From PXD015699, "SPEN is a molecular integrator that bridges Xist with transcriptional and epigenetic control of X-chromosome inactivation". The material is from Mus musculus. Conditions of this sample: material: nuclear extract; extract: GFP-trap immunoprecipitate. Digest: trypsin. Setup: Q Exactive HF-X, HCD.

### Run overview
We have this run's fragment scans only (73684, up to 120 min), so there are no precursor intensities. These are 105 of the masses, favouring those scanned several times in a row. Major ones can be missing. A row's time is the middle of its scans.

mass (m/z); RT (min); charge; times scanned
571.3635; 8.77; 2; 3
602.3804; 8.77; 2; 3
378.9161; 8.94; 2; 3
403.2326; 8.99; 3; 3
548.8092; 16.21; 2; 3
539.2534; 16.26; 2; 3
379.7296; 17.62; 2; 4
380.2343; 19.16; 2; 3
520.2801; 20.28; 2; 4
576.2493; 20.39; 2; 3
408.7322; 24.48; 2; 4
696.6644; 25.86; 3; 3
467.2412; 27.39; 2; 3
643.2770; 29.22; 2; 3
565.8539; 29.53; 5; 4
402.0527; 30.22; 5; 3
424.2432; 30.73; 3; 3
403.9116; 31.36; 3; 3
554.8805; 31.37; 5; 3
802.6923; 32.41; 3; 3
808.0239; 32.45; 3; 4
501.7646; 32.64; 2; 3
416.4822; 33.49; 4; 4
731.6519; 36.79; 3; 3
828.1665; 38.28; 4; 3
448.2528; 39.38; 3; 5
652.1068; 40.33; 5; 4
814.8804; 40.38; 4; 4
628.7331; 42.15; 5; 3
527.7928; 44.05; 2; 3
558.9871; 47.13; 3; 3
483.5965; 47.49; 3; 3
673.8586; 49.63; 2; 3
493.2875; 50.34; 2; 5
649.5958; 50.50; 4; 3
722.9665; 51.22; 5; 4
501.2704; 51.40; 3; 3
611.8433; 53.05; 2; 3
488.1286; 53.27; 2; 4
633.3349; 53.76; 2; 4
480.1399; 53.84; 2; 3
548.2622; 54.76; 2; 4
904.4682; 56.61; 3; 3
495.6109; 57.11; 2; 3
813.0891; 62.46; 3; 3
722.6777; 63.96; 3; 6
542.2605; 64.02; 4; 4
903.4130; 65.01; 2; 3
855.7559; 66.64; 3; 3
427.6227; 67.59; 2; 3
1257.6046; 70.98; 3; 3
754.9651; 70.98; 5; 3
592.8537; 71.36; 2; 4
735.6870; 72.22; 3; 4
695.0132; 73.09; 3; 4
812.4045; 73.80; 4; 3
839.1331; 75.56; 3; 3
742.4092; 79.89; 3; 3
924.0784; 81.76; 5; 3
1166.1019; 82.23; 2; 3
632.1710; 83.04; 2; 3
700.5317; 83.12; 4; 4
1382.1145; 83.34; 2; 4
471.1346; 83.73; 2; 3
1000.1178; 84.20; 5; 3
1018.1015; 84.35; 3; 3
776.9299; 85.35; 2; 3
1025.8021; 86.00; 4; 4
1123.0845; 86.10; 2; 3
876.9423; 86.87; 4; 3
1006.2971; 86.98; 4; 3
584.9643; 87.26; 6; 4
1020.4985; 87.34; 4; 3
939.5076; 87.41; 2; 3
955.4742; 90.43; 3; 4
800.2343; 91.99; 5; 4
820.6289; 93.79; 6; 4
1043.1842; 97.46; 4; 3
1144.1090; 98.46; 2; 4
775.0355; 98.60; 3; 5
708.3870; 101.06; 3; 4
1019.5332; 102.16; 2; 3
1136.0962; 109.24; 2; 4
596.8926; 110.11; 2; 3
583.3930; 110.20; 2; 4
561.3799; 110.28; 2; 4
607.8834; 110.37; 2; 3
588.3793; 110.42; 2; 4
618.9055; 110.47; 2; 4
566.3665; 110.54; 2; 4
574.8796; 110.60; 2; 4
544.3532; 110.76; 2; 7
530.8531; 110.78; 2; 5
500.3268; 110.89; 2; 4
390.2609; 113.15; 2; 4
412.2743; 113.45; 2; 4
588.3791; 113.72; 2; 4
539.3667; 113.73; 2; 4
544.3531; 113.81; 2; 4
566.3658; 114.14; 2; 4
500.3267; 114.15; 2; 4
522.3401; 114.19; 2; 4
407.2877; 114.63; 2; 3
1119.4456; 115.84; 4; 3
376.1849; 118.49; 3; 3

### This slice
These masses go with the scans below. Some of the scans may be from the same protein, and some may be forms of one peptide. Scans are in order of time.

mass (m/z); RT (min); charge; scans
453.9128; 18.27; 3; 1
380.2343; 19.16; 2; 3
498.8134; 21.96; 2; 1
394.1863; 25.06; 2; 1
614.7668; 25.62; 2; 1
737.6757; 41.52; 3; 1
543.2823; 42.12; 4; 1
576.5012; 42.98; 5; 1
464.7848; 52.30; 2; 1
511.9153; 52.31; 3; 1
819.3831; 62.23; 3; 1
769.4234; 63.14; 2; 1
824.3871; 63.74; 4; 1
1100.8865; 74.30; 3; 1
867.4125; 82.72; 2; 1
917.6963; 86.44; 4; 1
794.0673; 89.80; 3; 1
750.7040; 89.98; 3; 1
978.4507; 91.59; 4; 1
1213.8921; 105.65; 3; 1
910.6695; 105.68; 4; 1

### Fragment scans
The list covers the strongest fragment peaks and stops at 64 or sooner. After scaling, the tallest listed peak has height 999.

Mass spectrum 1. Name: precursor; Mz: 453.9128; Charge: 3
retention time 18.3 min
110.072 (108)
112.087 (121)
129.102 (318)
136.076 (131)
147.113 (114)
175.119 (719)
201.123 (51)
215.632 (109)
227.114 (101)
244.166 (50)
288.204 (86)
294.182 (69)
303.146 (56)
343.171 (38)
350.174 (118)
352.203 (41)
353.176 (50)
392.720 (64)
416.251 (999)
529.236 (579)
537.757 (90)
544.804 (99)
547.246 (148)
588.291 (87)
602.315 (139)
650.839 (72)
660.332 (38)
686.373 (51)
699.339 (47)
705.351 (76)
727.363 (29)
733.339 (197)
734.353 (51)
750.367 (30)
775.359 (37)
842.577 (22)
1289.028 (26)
Putative IDs:
1) RDAADKPRGFAR (prob. 99%)
Source protein: Chromobox protein homolog 3 (Cbx3, P23198)
Matched peaks:
mz,ion
112.09,R-NH3 immonium
175.12,y1
343.17,b3
352.20,y6++
416.25,y7++
529.24,b5
544.80,y10++
602.32,y11++
686.37,y6-NH3

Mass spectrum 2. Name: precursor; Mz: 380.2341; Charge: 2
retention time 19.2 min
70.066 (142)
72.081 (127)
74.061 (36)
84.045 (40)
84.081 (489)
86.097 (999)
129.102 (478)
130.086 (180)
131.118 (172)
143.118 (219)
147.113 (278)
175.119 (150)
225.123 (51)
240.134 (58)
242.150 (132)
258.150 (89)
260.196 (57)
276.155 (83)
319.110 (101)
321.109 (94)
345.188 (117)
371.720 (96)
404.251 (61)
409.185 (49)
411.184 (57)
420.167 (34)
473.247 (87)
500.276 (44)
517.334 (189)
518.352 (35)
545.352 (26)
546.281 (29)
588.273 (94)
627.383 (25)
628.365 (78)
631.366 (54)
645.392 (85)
Putative IDs:
1) ELISGLK (prob. 35%)
2) EILSGIK (prob. 35%)
I/L variants: identical fragment masses.
Source protein: ATP-binding cassette sub-family C member 2 (Abcc2, Q8VI47) (or a close relative), if the peptide is right
Matched peaks (first sequence):
mz,ion
84.05,E-H2O immonium
84.08,K-NH3 immonium
86.10,L/I immonium
129.10,y1-H2O
130.09,y1-NH3
147.11,y1
225.12,b2-H2O
260.20,y2
371.72,precursor-NH3++
404.25,y4
500.28,b5
517.33,y5

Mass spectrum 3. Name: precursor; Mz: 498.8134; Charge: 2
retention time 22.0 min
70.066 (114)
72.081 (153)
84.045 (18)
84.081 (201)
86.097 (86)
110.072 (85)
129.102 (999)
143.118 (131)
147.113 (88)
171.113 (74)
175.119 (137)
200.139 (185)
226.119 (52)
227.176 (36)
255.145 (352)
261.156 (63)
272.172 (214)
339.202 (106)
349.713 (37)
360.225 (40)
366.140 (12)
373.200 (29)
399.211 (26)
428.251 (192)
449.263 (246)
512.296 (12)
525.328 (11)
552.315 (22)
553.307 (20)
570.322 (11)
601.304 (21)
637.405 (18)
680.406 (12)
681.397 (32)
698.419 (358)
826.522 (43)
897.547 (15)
Putative IDs:
1) VAKPLQVNK (prob. 99%)
Source protein: Serine/threonine-protein kinase VRK3 (Vrk3, Q8K3G5)
Matched peaks:
mz,ion
70.07,P immonium
72.08,V immonium
84.05,Q-NH3 immonium
84.08,K-NH3 immonium
86.10,L/I immonium
129.10,y1-H2O
143.12,a2
147.11,y1
171.11,b2
261.16,y2
339.20,internal PLQ
349.71,y6++
360.23,y3
552.32,internal PLQVN
637.41,b6
681.40,y6-NH3
698.42,y6
826.52,y7
897.55,y8

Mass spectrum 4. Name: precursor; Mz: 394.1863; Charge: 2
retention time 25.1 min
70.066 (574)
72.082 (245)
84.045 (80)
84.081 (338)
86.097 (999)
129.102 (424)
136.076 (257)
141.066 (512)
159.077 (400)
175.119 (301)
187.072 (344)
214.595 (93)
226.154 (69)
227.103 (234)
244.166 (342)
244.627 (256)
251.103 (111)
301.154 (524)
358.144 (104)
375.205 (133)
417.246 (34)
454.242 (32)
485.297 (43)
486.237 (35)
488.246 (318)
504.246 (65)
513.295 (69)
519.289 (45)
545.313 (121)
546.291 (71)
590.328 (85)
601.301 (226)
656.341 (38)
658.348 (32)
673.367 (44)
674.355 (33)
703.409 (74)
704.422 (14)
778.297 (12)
Putative IDs:
1) ADPEMPK (prob. 95%)
Source protein: T-box transcription factor TBX3 (Tbx3, P70324) (or a close relative)
Matched peaks:
mz,ion
70.07,P immonium
84.05,E-H2O immonium
84.08,K-NH3 immonium
129.10,y1-H2O
159.08,a2
187.07,b2
226.15,y2-H2O
244.17,y2
301.15,y5++
358.14,internal PEM
375.21,y3
486.24,y4-H2O
504.25,y4
601.30,y5

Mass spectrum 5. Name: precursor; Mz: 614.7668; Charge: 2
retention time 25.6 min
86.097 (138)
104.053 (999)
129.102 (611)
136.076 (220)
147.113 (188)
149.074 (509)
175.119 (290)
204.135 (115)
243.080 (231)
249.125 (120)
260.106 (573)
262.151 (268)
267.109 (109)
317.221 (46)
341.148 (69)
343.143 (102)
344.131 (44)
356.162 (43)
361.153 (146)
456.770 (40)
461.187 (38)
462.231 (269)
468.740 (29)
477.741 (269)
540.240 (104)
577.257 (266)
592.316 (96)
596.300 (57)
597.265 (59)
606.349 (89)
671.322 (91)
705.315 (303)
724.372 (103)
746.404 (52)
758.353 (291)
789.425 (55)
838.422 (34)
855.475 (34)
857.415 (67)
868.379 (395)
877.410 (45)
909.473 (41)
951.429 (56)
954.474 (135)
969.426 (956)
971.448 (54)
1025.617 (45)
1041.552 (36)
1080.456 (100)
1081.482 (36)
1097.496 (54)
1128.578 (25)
Putative IDs:
1) MQTYQDAESR (prob. 99%)
Source protein: 5'-nucleotidase domain containing 2 (Nt5dc2, A0A2I3BR81)
Matched peaks:
mz,ion
104.05,M immonium
136.08,Y immonium
175.12,y1
243.08,b2-NH3
260.11,b2
262.15,y2
343.14,b3-H2O
344.13,b3-NH3
361.15,b3
462.23,y4
540.24,y9-H2O++
577.26,y5
705.32,y6
868.38,y7
969.43,y8
1080.46,y9-NH3

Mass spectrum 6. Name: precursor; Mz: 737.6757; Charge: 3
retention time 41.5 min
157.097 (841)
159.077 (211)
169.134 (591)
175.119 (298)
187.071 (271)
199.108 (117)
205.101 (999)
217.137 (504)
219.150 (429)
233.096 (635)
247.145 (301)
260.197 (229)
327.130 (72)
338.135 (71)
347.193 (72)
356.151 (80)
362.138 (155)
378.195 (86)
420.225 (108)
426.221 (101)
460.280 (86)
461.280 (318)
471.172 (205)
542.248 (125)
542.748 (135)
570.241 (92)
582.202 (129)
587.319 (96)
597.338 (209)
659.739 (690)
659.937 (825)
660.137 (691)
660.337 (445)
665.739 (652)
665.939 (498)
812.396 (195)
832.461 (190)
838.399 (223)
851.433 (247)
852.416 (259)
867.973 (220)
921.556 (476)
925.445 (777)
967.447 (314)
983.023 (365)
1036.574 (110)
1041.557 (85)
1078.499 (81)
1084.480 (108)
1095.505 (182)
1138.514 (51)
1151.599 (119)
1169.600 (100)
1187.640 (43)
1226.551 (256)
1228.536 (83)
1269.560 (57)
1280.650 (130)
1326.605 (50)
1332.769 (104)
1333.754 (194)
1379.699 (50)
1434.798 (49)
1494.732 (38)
Putative IDs:
1) TMEPEEDVEDDPKVHLEAK (prob. 99%)
Source protein: T-box transcription factor TBX3 (Tbx3, P70324)
Matched peaks:
mz,ion
205.10,a2
233.10,b2
347.19,y3
362.14,b3
460.28,y4
461.28,y8++
471.17,internal PEED
570.24,internal PEEDV
597.34,y5
812.40,y14++
921.56,y8
925.45,y16++
1036.57,y9
1151.60,y10
1280.65,y11
1379.70,y12
1494.73,y13

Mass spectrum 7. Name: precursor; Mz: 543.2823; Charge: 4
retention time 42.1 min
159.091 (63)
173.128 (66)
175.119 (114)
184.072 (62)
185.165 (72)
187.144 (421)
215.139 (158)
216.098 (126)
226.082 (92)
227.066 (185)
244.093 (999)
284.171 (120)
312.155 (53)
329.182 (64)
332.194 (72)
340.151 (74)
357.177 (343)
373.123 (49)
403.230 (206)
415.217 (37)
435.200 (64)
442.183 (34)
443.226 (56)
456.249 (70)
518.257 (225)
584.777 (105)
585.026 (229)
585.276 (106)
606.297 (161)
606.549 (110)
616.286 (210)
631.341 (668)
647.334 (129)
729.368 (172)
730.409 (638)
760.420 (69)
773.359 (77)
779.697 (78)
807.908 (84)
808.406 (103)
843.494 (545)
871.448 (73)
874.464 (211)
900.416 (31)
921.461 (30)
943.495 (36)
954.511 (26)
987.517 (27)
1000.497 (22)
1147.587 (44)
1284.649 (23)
Putative IDs:
1) LTNNISDKHGFTILNSMHK (prob. 99%)
Source protein: a variant or close relative of T-box transcription factor TBX3 (Tbx3, P70324)
Matched peaks:
mz,ion
187.14,a2
215.14,b2
284.17,y2
312.16,b3-NH3
329.18,b3
415.22,y3
443.23,b4
616.29,y5
729.37,y6
807.91,y14++
808.41,y14++ isotope
921.46,y16++
943.50,y8
1147.59,y10
1284.65,y11

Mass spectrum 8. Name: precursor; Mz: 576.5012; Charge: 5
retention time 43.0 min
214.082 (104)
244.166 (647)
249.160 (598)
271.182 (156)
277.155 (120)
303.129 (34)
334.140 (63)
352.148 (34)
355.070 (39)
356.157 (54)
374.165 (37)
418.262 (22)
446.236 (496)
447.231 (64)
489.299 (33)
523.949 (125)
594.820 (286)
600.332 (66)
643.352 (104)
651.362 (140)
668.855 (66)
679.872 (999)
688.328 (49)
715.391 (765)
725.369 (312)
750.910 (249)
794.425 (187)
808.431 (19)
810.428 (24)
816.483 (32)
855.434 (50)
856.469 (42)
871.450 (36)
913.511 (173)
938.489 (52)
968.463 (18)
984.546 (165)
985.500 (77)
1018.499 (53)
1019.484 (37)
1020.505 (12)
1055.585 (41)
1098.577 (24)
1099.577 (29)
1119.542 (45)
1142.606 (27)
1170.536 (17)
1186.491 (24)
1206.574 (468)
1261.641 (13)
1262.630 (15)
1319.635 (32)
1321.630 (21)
Putative IDs: unidentified

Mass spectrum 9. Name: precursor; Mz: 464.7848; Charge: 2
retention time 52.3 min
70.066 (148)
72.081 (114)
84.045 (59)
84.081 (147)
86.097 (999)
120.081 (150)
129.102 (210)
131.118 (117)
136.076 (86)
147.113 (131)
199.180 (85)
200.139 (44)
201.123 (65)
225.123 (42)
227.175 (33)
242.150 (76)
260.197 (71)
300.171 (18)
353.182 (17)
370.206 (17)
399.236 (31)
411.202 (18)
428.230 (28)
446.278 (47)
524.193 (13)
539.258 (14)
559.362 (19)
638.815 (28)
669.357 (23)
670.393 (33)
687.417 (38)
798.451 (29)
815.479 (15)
Putative IDs:
1) LQQLWLK (prob. 99%)
Source protein: Homeobox protein SIX1 (Six1, Q62231) (or a close relative)
Matched peaks:
mz,ion
84.05,Q-NH3 immonium
84.08,K-NH3 immonium
86.10,L/I immonium
129.10,y1-H2O
147.11,y1
225.12,b2-NH3
242.15,b2
260.20,y2
300.17,internal LW
353.18,b3-NH3
370.21,b3
428.23,internal QLW
446.28,y3
559.36,y4
670.39,y5-NH3
687.42,y5
798.45,y6-NH3
815.48,y6

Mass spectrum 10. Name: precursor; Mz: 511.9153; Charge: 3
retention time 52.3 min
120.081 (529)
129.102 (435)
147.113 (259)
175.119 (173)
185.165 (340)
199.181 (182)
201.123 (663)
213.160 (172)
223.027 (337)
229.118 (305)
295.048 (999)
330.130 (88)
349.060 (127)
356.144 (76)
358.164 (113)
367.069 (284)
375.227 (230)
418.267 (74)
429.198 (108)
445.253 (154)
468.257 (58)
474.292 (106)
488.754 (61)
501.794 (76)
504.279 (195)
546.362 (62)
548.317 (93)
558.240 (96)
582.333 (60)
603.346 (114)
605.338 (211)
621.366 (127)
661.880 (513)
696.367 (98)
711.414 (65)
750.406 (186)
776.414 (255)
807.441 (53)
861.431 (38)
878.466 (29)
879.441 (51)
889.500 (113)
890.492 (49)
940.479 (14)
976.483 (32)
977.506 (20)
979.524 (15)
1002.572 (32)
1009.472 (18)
Putative IDs:
1) VEEAEPEEFVVEK (prob. 99%)
Source protein: Chromobox protein homolog 3 (Cbx3, P23198)
Matched peaks:
mz,ion
120.08,F immonium
129.10,y1-H2O
147.11,y1
201.12,a2
229.12,b2
330.13,internal EEA
356.14,internal EPE
358.16,b3
375.23,y3
429.20,b4
474.29,y4
488.75,y8++
558.24,b5
603.35,y5-H2O
621.37,y5
750.41,y6
861.43,y7-H2O
879.44,y7
976.48,y8

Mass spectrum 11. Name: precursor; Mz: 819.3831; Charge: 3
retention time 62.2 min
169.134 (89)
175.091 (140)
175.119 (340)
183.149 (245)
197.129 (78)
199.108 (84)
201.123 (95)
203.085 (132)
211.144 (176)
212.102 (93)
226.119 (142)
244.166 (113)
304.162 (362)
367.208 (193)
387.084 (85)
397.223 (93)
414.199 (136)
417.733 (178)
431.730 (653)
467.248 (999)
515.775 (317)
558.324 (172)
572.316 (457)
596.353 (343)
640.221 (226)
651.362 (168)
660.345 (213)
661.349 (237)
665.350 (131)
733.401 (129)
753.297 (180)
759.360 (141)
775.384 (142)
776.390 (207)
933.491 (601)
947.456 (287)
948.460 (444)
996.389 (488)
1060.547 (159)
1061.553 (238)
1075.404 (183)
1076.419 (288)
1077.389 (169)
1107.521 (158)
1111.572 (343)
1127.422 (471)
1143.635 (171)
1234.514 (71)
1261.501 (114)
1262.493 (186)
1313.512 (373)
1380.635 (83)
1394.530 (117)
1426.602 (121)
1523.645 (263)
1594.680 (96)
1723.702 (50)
Putative IDs:
1) RTPLQHEAPLWMDQLCT[Dehydrated]GCM[Oxidation]K (prob. 80%)
Source protein: 5'-nucleotidase domain containing 2 (Nt5dc2, A0A2I3BR81), if the peptide is right
Matched peaks:
mz,ion
183.15,internal PL-CO
199.11,internal TP
211.14,internal PL
367.21,b6++
397.22,internal PLW
431.73,b7++
467.25,b8++
515.78,b9++
572.32,b10++
596.35,b5
640.22,y6
665.35,b11++
733.40,b6
753.30,y7
933.49,b8
996.39,y9
1127.42,y10
1143.64,b10
1313.51,y11
1426.60,y12
1523.65,y13
1594.68,y14
1723.70,y15

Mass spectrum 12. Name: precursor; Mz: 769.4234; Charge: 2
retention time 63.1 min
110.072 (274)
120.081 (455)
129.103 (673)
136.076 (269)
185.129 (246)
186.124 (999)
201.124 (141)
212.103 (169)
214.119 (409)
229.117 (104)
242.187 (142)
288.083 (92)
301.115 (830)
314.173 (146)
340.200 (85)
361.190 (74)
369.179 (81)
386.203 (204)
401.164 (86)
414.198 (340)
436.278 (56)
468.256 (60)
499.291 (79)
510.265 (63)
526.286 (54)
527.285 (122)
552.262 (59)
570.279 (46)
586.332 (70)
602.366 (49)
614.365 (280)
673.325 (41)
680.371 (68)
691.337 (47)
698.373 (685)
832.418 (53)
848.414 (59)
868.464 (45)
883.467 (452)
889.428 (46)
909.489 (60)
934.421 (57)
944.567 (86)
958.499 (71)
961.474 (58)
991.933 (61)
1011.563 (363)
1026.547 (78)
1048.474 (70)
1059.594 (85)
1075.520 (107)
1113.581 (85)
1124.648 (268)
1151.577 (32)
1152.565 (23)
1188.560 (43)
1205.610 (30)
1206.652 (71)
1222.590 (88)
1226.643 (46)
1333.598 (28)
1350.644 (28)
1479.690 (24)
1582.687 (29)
Putative IDs:
1) ANDILKLPYSTFR (prob. 98%)
Source protein: T-box transcription factor TBX3 (Tbx3, P70324) (or a close relative)
Matched peaks:
mz,ion
120.08,F immonium
136.08,Y immonium
301.12,b3
386.20,a4
414.20,b4
499.29,a5
510.27,y4
527.29,b5
673.33,y5
883.47,y7
1011.56,y8
1124.65,y9
Probably mixed in: NVIDGDLCEQFNSMEPNKQK, charge 3, m/z 770.36; its peaks: b2 214.12, y5 614.37, y8 961.47, y9 1075.52, y10 1222.59, y11 1350.64, y12 1479.69

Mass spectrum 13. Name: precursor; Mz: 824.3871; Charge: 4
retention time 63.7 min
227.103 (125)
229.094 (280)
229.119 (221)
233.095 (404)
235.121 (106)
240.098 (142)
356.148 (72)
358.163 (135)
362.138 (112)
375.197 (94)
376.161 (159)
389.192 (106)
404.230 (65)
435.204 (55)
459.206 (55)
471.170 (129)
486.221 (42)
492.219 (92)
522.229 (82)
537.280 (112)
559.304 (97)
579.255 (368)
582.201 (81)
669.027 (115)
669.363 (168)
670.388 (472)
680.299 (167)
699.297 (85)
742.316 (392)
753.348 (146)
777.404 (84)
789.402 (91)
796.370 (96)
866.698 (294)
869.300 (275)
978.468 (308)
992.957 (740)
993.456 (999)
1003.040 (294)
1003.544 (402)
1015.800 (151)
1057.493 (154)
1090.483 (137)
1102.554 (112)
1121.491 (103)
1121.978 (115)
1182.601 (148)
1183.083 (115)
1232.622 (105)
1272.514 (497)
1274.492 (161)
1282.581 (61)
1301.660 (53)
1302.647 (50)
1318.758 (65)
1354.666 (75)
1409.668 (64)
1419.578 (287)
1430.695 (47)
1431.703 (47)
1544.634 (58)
Against scan 6, the neutral mass is about 1083.51 Da heavier. Shared peaks include that scan's b2 and b3. Shifted by that mass, divided by the ion's charge: scan 6's y3 to 1430.70 (y11 here), y8++ to 1003.04 (y16++ here).
Putative IDs:
1) TMEPEEDVEDDPKVHLEAKELWDQFHK (prob. 90%)
Source protein: T-box transcription factor TBX3 (Tbx3, P70324)
Matched peaks:
mz,ion
233.10,b2
362.14,b3
559.30,y4
669.03,y16+++
669.36,y16+++ isotope
978.47,y24+++
1003.04,y16++
1003.54,y16++ isotope
1182.60,y19++
1301.66,y10
1409.67,y23-H2O++
1430.70,y11
1431.70,y11 isotope
Probably mixed in: DLEQPSYRYEVSSYTDQFSR, charge 3, m/z 824.04; its peaks: b2 229.12, b3 358.16, b4 486.22, y4 537.28, y6 753.35, y9 1090.48

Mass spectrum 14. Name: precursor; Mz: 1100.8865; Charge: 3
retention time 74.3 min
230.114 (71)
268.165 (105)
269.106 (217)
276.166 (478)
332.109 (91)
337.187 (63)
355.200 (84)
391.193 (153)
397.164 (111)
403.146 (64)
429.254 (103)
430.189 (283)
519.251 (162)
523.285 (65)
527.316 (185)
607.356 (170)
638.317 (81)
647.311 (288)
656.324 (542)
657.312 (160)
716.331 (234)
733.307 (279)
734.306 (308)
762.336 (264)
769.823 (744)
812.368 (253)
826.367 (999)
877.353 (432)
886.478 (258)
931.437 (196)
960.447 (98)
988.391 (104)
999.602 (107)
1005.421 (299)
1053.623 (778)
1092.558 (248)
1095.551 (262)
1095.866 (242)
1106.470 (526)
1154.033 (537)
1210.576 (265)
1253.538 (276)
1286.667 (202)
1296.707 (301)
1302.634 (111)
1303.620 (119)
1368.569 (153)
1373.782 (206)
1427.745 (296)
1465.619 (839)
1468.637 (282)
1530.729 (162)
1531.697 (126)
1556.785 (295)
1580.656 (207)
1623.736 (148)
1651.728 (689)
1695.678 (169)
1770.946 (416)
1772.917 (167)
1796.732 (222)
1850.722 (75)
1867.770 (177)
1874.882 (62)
Putative IDs:
1) LSQTSNVDKEEEAVTIEMNEPVHLTFALR (prob. 90%)
Source protein: Proliferating cell nuclear antigen (Pcna, P17918)
Matched peaks:
mz,ion
429.25,y7++
527.32,y9++
607.36,y5
716.33,b13++
1053.62,y9
1296.71,y11
1427.75,y12
1530.73,b14
1556.79,y13

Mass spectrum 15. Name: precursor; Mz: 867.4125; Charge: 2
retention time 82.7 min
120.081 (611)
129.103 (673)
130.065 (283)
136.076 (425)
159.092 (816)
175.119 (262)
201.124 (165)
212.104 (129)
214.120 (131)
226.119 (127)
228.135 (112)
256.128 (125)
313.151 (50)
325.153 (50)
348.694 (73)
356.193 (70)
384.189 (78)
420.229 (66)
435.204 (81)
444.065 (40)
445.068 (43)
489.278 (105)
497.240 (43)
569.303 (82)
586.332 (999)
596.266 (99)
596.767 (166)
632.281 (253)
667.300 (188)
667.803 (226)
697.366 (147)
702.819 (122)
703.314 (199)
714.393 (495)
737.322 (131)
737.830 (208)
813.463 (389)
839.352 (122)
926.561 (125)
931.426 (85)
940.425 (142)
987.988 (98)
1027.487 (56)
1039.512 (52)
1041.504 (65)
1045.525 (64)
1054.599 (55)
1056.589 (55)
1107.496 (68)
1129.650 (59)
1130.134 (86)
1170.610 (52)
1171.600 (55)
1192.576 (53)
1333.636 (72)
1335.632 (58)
Putative IDs: no reliable match

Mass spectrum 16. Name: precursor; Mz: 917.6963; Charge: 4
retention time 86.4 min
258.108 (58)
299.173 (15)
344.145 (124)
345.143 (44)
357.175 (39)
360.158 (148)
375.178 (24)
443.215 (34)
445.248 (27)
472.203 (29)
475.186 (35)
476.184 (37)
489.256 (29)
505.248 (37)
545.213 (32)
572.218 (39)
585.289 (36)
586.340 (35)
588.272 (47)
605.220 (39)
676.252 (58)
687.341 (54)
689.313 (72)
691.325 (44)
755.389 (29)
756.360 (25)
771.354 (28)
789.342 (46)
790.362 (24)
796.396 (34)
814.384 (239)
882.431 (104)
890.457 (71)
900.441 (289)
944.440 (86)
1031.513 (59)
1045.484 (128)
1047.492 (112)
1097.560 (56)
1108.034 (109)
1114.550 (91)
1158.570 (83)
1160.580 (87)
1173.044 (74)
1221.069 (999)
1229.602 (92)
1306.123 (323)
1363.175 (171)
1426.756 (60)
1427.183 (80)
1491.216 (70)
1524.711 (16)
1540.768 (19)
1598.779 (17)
Putative IDs:
1) LMDLDVEQLGIPEQE[Dehydrated]YSCVIKM[Oxidation]PSGEFARICR (prob. 10%)
2) LMDLDVEQLGIPEQEYSCVIKM[Oxidation]PSGE[Dehydrated]FARICR (prob. 10%)
3) LMDLDVEQLGIPEQEYS[Dehydrated]CVIKM[Oxidation]PSGEFARICR (prob. 10%)
4) LMDLDVEQLGIPEQEYSCVIKM[Oxidation]PS[Dehydrated]GEFARICR (prob. 5%)
The site of the modification is ambiguous.
Source protein: Proliferating cell nuclear antigen (Pcna, P17918), if the peptide is right
Matched peaks (first sequence):
mz,ion
258.11,internal EQ
299.17,internal QLG
344.15,internal DLD
357.18,internal VEQ
360.16,b3
443.22,internal DLDV
472.20,internal DVEQ
475.19,internal MDLD
588.27,b5
687.34,b6
814.38,y21+++
944.44,b8
1108.03,y19++
1114.55,b10
1221.07,y21++
1306.12,y23++
1491.22,y26++
1540.77,y27++

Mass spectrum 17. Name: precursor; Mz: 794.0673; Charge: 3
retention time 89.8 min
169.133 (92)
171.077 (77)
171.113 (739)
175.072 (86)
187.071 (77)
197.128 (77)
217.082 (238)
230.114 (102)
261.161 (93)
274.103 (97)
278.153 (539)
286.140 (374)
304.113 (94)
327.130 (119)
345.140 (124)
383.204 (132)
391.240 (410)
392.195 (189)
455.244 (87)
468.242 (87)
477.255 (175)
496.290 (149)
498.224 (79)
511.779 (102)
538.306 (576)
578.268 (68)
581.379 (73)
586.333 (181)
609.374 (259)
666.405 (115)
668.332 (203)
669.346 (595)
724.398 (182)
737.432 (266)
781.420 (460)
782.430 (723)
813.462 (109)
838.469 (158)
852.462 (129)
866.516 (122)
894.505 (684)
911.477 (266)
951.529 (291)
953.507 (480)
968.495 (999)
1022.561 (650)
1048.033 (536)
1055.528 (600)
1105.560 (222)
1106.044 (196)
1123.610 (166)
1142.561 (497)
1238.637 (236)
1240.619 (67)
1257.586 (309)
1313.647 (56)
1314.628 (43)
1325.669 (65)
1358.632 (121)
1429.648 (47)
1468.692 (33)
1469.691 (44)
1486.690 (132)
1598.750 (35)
Putative IDs:
1) GLDPERIIGATDSSGELMFLMK (prob. 99%)
Source protein: Chromobox protein homolog 3 (Cbx3, P23198)
Matched peaks:
mz,ion
171.11,b2
175.07,internal SS
187.07,internal GE
217.08,internal TD
230.11,internal GAT
261.16,internal FL
274.10,internal SGE
278.15,y2
286.14,b3
304.11,internal TDS
345.14,internal GATD
383.20,y6-NH3++
391.24,y3
496.29,internal PERI
538.31,y4
609.37,internal PERII
668.33,b6
669.35,y5
781.42,b7
782.43,y6
894.51,b8
911.48,y7
951.53,b9
968.50,y8
1022.56,b10
1048.03,y19++
1055.53,y9
1123.61,b11
1142.56,y10
1238.64,b12
1257.59,y11
1325.67,b13
1358.63,y12
1468.69,y14-H2O
1469.69,y14-H2O isotope
1486.69,y14

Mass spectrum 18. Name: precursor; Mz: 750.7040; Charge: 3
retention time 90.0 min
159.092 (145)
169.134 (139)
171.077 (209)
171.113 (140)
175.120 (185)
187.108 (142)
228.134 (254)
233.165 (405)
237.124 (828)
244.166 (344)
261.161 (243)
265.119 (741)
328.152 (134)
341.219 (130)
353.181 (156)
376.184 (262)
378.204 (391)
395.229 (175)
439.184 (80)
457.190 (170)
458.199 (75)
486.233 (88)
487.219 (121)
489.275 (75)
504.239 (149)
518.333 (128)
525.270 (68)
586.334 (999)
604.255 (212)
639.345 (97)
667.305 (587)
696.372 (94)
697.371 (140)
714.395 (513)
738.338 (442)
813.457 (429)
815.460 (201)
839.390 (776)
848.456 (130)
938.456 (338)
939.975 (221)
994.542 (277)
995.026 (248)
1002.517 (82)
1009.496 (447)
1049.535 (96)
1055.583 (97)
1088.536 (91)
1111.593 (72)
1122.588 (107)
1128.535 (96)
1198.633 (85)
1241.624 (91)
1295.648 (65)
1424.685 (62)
Putative IDs:
1) TYLFPETEFIAVTAYQNDK (prob. 99%)
Source protein: T-box transcription factor TBX3 (Tbx3, P70324)
Matched peaks:
mz,ion
171.11,internal AV
233.17,internal LF-CO
237.12,a2
261.16,internal LF
265.12,b2
328.15,internal PET
376.18,y3
378.20,b3
457.19,internal PETE
486.23,y4-H2O
487.22,y4-NH3
504.24,y4
525.27,b4
667.31,y5
738.34,y6
839.39,y7
938.46,y8
1009.50,y9
1122.59,y10
1128.54,b9
1241.62,b10

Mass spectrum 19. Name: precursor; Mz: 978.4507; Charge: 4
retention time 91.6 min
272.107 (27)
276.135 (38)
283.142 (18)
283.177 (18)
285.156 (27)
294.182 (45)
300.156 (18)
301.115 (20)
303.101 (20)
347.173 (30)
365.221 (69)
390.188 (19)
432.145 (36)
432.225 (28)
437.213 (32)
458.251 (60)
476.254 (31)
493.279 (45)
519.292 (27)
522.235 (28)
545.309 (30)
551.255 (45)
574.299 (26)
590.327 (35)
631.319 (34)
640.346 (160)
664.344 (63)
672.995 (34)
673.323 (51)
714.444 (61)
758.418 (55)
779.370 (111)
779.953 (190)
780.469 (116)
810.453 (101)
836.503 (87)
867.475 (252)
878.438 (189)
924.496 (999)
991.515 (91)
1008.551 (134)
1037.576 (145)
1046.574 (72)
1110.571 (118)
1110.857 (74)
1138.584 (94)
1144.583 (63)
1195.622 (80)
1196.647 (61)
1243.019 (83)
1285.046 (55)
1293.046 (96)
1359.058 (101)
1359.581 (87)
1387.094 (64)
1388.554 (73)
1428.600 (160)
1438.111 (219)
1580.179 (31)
Putative IDs:
1) [Acetyl]-MEEYAREPCPWRIVDDCGGAFTM[Oxidation]GTIGGGIFQAFK (prob. 90%)
Source protein: Mitochondrial import inner membrane translocase subunit Tim17-A (Timm17a, Q9Z0V8)
Matched peaks:
mz,ion
276.14,internal FQ
285.16,internal IGGG
294.18,y2
303.10,b2
347.17,internal FQA
365.22,y3
432.15,b3
476.25,y4-NH3
493.28,y4
519.29,y10++
640.35,y5
810.45,y7
867.48,y8
924.50,y9
1037.58,y10
1285.05,b22++
1387.09,b24++
1428.60,b25-H2O++

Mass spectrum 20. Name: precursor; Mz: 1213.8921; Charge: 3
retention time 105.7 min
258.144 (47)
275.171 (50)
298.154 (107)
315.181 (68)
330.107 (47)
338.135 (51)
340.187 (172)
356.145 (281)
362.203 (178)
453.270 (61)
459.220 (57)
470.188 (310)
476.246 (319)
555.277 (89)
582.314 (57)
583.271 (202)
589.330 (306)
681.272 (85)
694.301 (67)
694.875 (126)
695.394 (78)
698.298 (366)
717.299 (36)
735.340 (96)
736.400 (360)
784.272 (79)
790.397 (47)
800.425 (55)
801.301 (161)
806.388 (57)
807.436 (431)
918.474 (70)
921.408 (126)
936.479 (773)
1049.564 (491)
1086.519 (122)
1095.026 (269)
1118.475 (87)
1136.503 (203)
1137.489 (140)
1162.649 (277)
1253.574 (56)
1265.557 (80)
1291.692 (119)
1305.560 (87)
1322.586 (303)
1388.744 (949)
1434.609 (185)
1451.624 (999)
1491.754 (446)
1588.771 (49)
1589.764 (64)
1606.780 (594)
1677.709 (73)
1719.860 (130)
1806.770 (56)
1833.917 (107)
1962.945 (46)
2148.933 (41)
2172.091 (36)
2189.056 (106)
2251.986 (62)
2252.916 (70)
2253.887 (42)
Putative IDs:
1) WKGFTDADNTWEPEENLDCPELIEAFLNSQK (prob. 99%)
Source protein: a variant or close relative of Chromobox protein homolog 3 (Cbx3, P23198)
Matched peaks:
mz,ion
258.14,y2-NH3
275.17,y2
298.15,b2-NH3
315.18,b2
338.14,internal EPE-H2O
340.19,internal PEL
356.15,internal EPE
362.20,y3
453.27,internal PELI
459.22,y4-NH3
470.19,internal PEEN
476.25,y4
582.31,internal PELIE
583.27,internal PEENL
589.33,y5
694.88,y12++
698.30,internal PEENLD
735.34,b6
736.40,y6
806.39,b7
807.44,y7
918.47,y8-H2O
921.41,b8
936.48,y8
1049.56,y9
1086.52,y19-NH3++
1095.03,y19++
1136.50,b10
1162.65,y10
1291.69,y11
1305.56,b11-NH3
1322.59,b11
1388.74,y12
1434.61,b12-NH3
1451.62,b12
1491.75,y13
1588.77,y14-H2O
1589.76,y14-NH3
1606.78,y14
1677.71,b14
1719.86,y15
1806.77,b15
1833.92,y16
1962.95,y17
2148.93,b18
2189.06,y19

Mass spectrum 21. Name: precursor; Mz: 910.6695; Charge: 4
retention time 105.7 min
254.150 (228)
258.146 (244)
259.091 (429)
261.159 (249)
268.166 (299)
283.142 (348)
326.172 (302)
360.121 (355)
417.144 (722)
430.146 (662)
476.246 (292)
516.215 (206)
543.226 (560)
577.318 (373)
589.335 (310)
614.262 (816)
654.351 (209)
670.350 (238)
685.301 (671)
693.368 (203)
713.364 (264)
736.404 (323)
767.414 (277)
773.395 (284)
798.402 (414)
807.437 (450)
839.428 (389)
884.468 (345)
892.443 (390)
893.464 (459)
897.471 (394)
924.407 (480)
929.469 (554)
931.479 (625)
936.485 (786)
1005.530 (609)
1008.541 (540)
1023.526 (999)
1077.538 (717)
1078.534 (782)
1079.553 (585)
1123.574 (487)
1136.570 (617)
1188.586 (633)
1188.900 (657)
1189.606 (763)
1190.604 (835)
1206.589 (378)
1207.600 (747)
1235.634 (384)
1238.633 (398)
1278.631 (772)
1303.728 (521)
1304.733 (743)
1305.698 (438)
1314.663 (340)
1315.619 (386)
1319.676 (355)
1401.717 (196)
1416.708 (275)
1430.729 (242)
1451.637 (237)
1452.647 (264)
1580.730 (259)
The same neutral mass as scan 20, in a different charge state and at about the same time. Shared peaks include that scan's b12, y4, y5, y6, y7 and y8.
Putative IDs:
1) WKGFTDADNTWEPEENLDCPELIEAFLNSQK (prob. 60%)
Source protein: a variant or close relative of Chromobox protein homolog 3 (Cbx3, P23198), if the peptide is right
Matched peaks:
mz,ion
258.15,y2-NH3
476.25,y4
589.34,y5
736.40,y6
807.44,y7
936.49,y8
1451.64,b12
1452.65,b25++

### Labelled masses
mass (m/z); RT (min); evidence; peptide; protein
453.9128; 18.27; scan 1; RDAADKPRGFAR; Cbx3
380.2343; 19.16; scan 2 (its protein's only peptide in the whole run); ELISGLK (only a guess); Abcc2 (or a close relative), if the peptide is right (rests on one peptide)
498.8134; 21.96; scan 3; VAKPLQVNK; Vrk3
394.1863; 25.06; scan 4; ADPEMPK; Tbx3 (or a close relative)
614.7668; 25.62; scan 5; MQTYQDAESR; Nt5dc2
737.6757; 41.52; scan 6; TMEPEEDVEDDPKVHLEAK; Tbx3
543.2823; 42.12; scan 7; LTNNISDKHGFTILNSMHK; a variant or close relative of Tbx3
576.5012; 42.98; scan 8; unassigned; -
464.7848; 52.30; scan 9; LQQLWLK; Six1 (or a close relative)
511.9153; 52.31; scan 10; VEEAEPEEFVVEK; Cbx3
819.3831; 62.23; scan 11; RTPLQHEAPLWMDQLCT[Dehydrated]GCM[Oxidation]K (uncertain); Nt5dc2, if the peptide is right
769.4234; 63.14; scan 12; ANDILKLPYSTFR; Tbx3 (or a close relative)
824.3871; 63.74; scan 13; TMEPEEDVEDDPKVHLEAKELWDQFHK; Tbx3
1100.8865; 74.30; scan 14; LSQTSNVDKEEEAVTIEMNEPVHLTFALR; Pcna
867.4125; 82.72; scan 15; unassigned; -
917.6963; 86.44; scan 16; LMDLDVEQLGIPEQE[Dehydrated]YSCVIKM[Oxidation]PSGEFARICR (only a guess); Pcna, if the peptide is right
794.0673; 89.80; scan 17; GLDPERIIGATDSSGELMFLMK; Cbx3
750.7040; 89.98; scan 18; TYLFPETEFIAVTAYQNDK; Tbx3
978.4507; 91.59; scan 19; [Acetyl]-MEEYAREPCPWRIVDDCGGAFTM[Oxidation]GTIGGGIFQAFK; Timm17a
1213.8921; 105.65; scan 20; WKGFTDADNTWEPEENLDCPELIEAFLNSQK; a variant or close relative of Cbx3
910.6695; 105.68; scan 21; WKGFTDADNTWEPEENLDCPELIEAFLNSQK (uncertain); a variant or close relative of Cbx3, if the peptide is right

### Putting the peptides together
- Scans 1, 10, 17 and 20: 4 peptides of Chromobox protein homolog 3 (Cbx3, P23198) or of its close relatives. Scan 21 may belong here too.
- Scans 4, 6, 7, 12, 13 and 18: 6 peptides of T-box transcription factor TBX3 (Tbx3, P70324) or of its close relatives.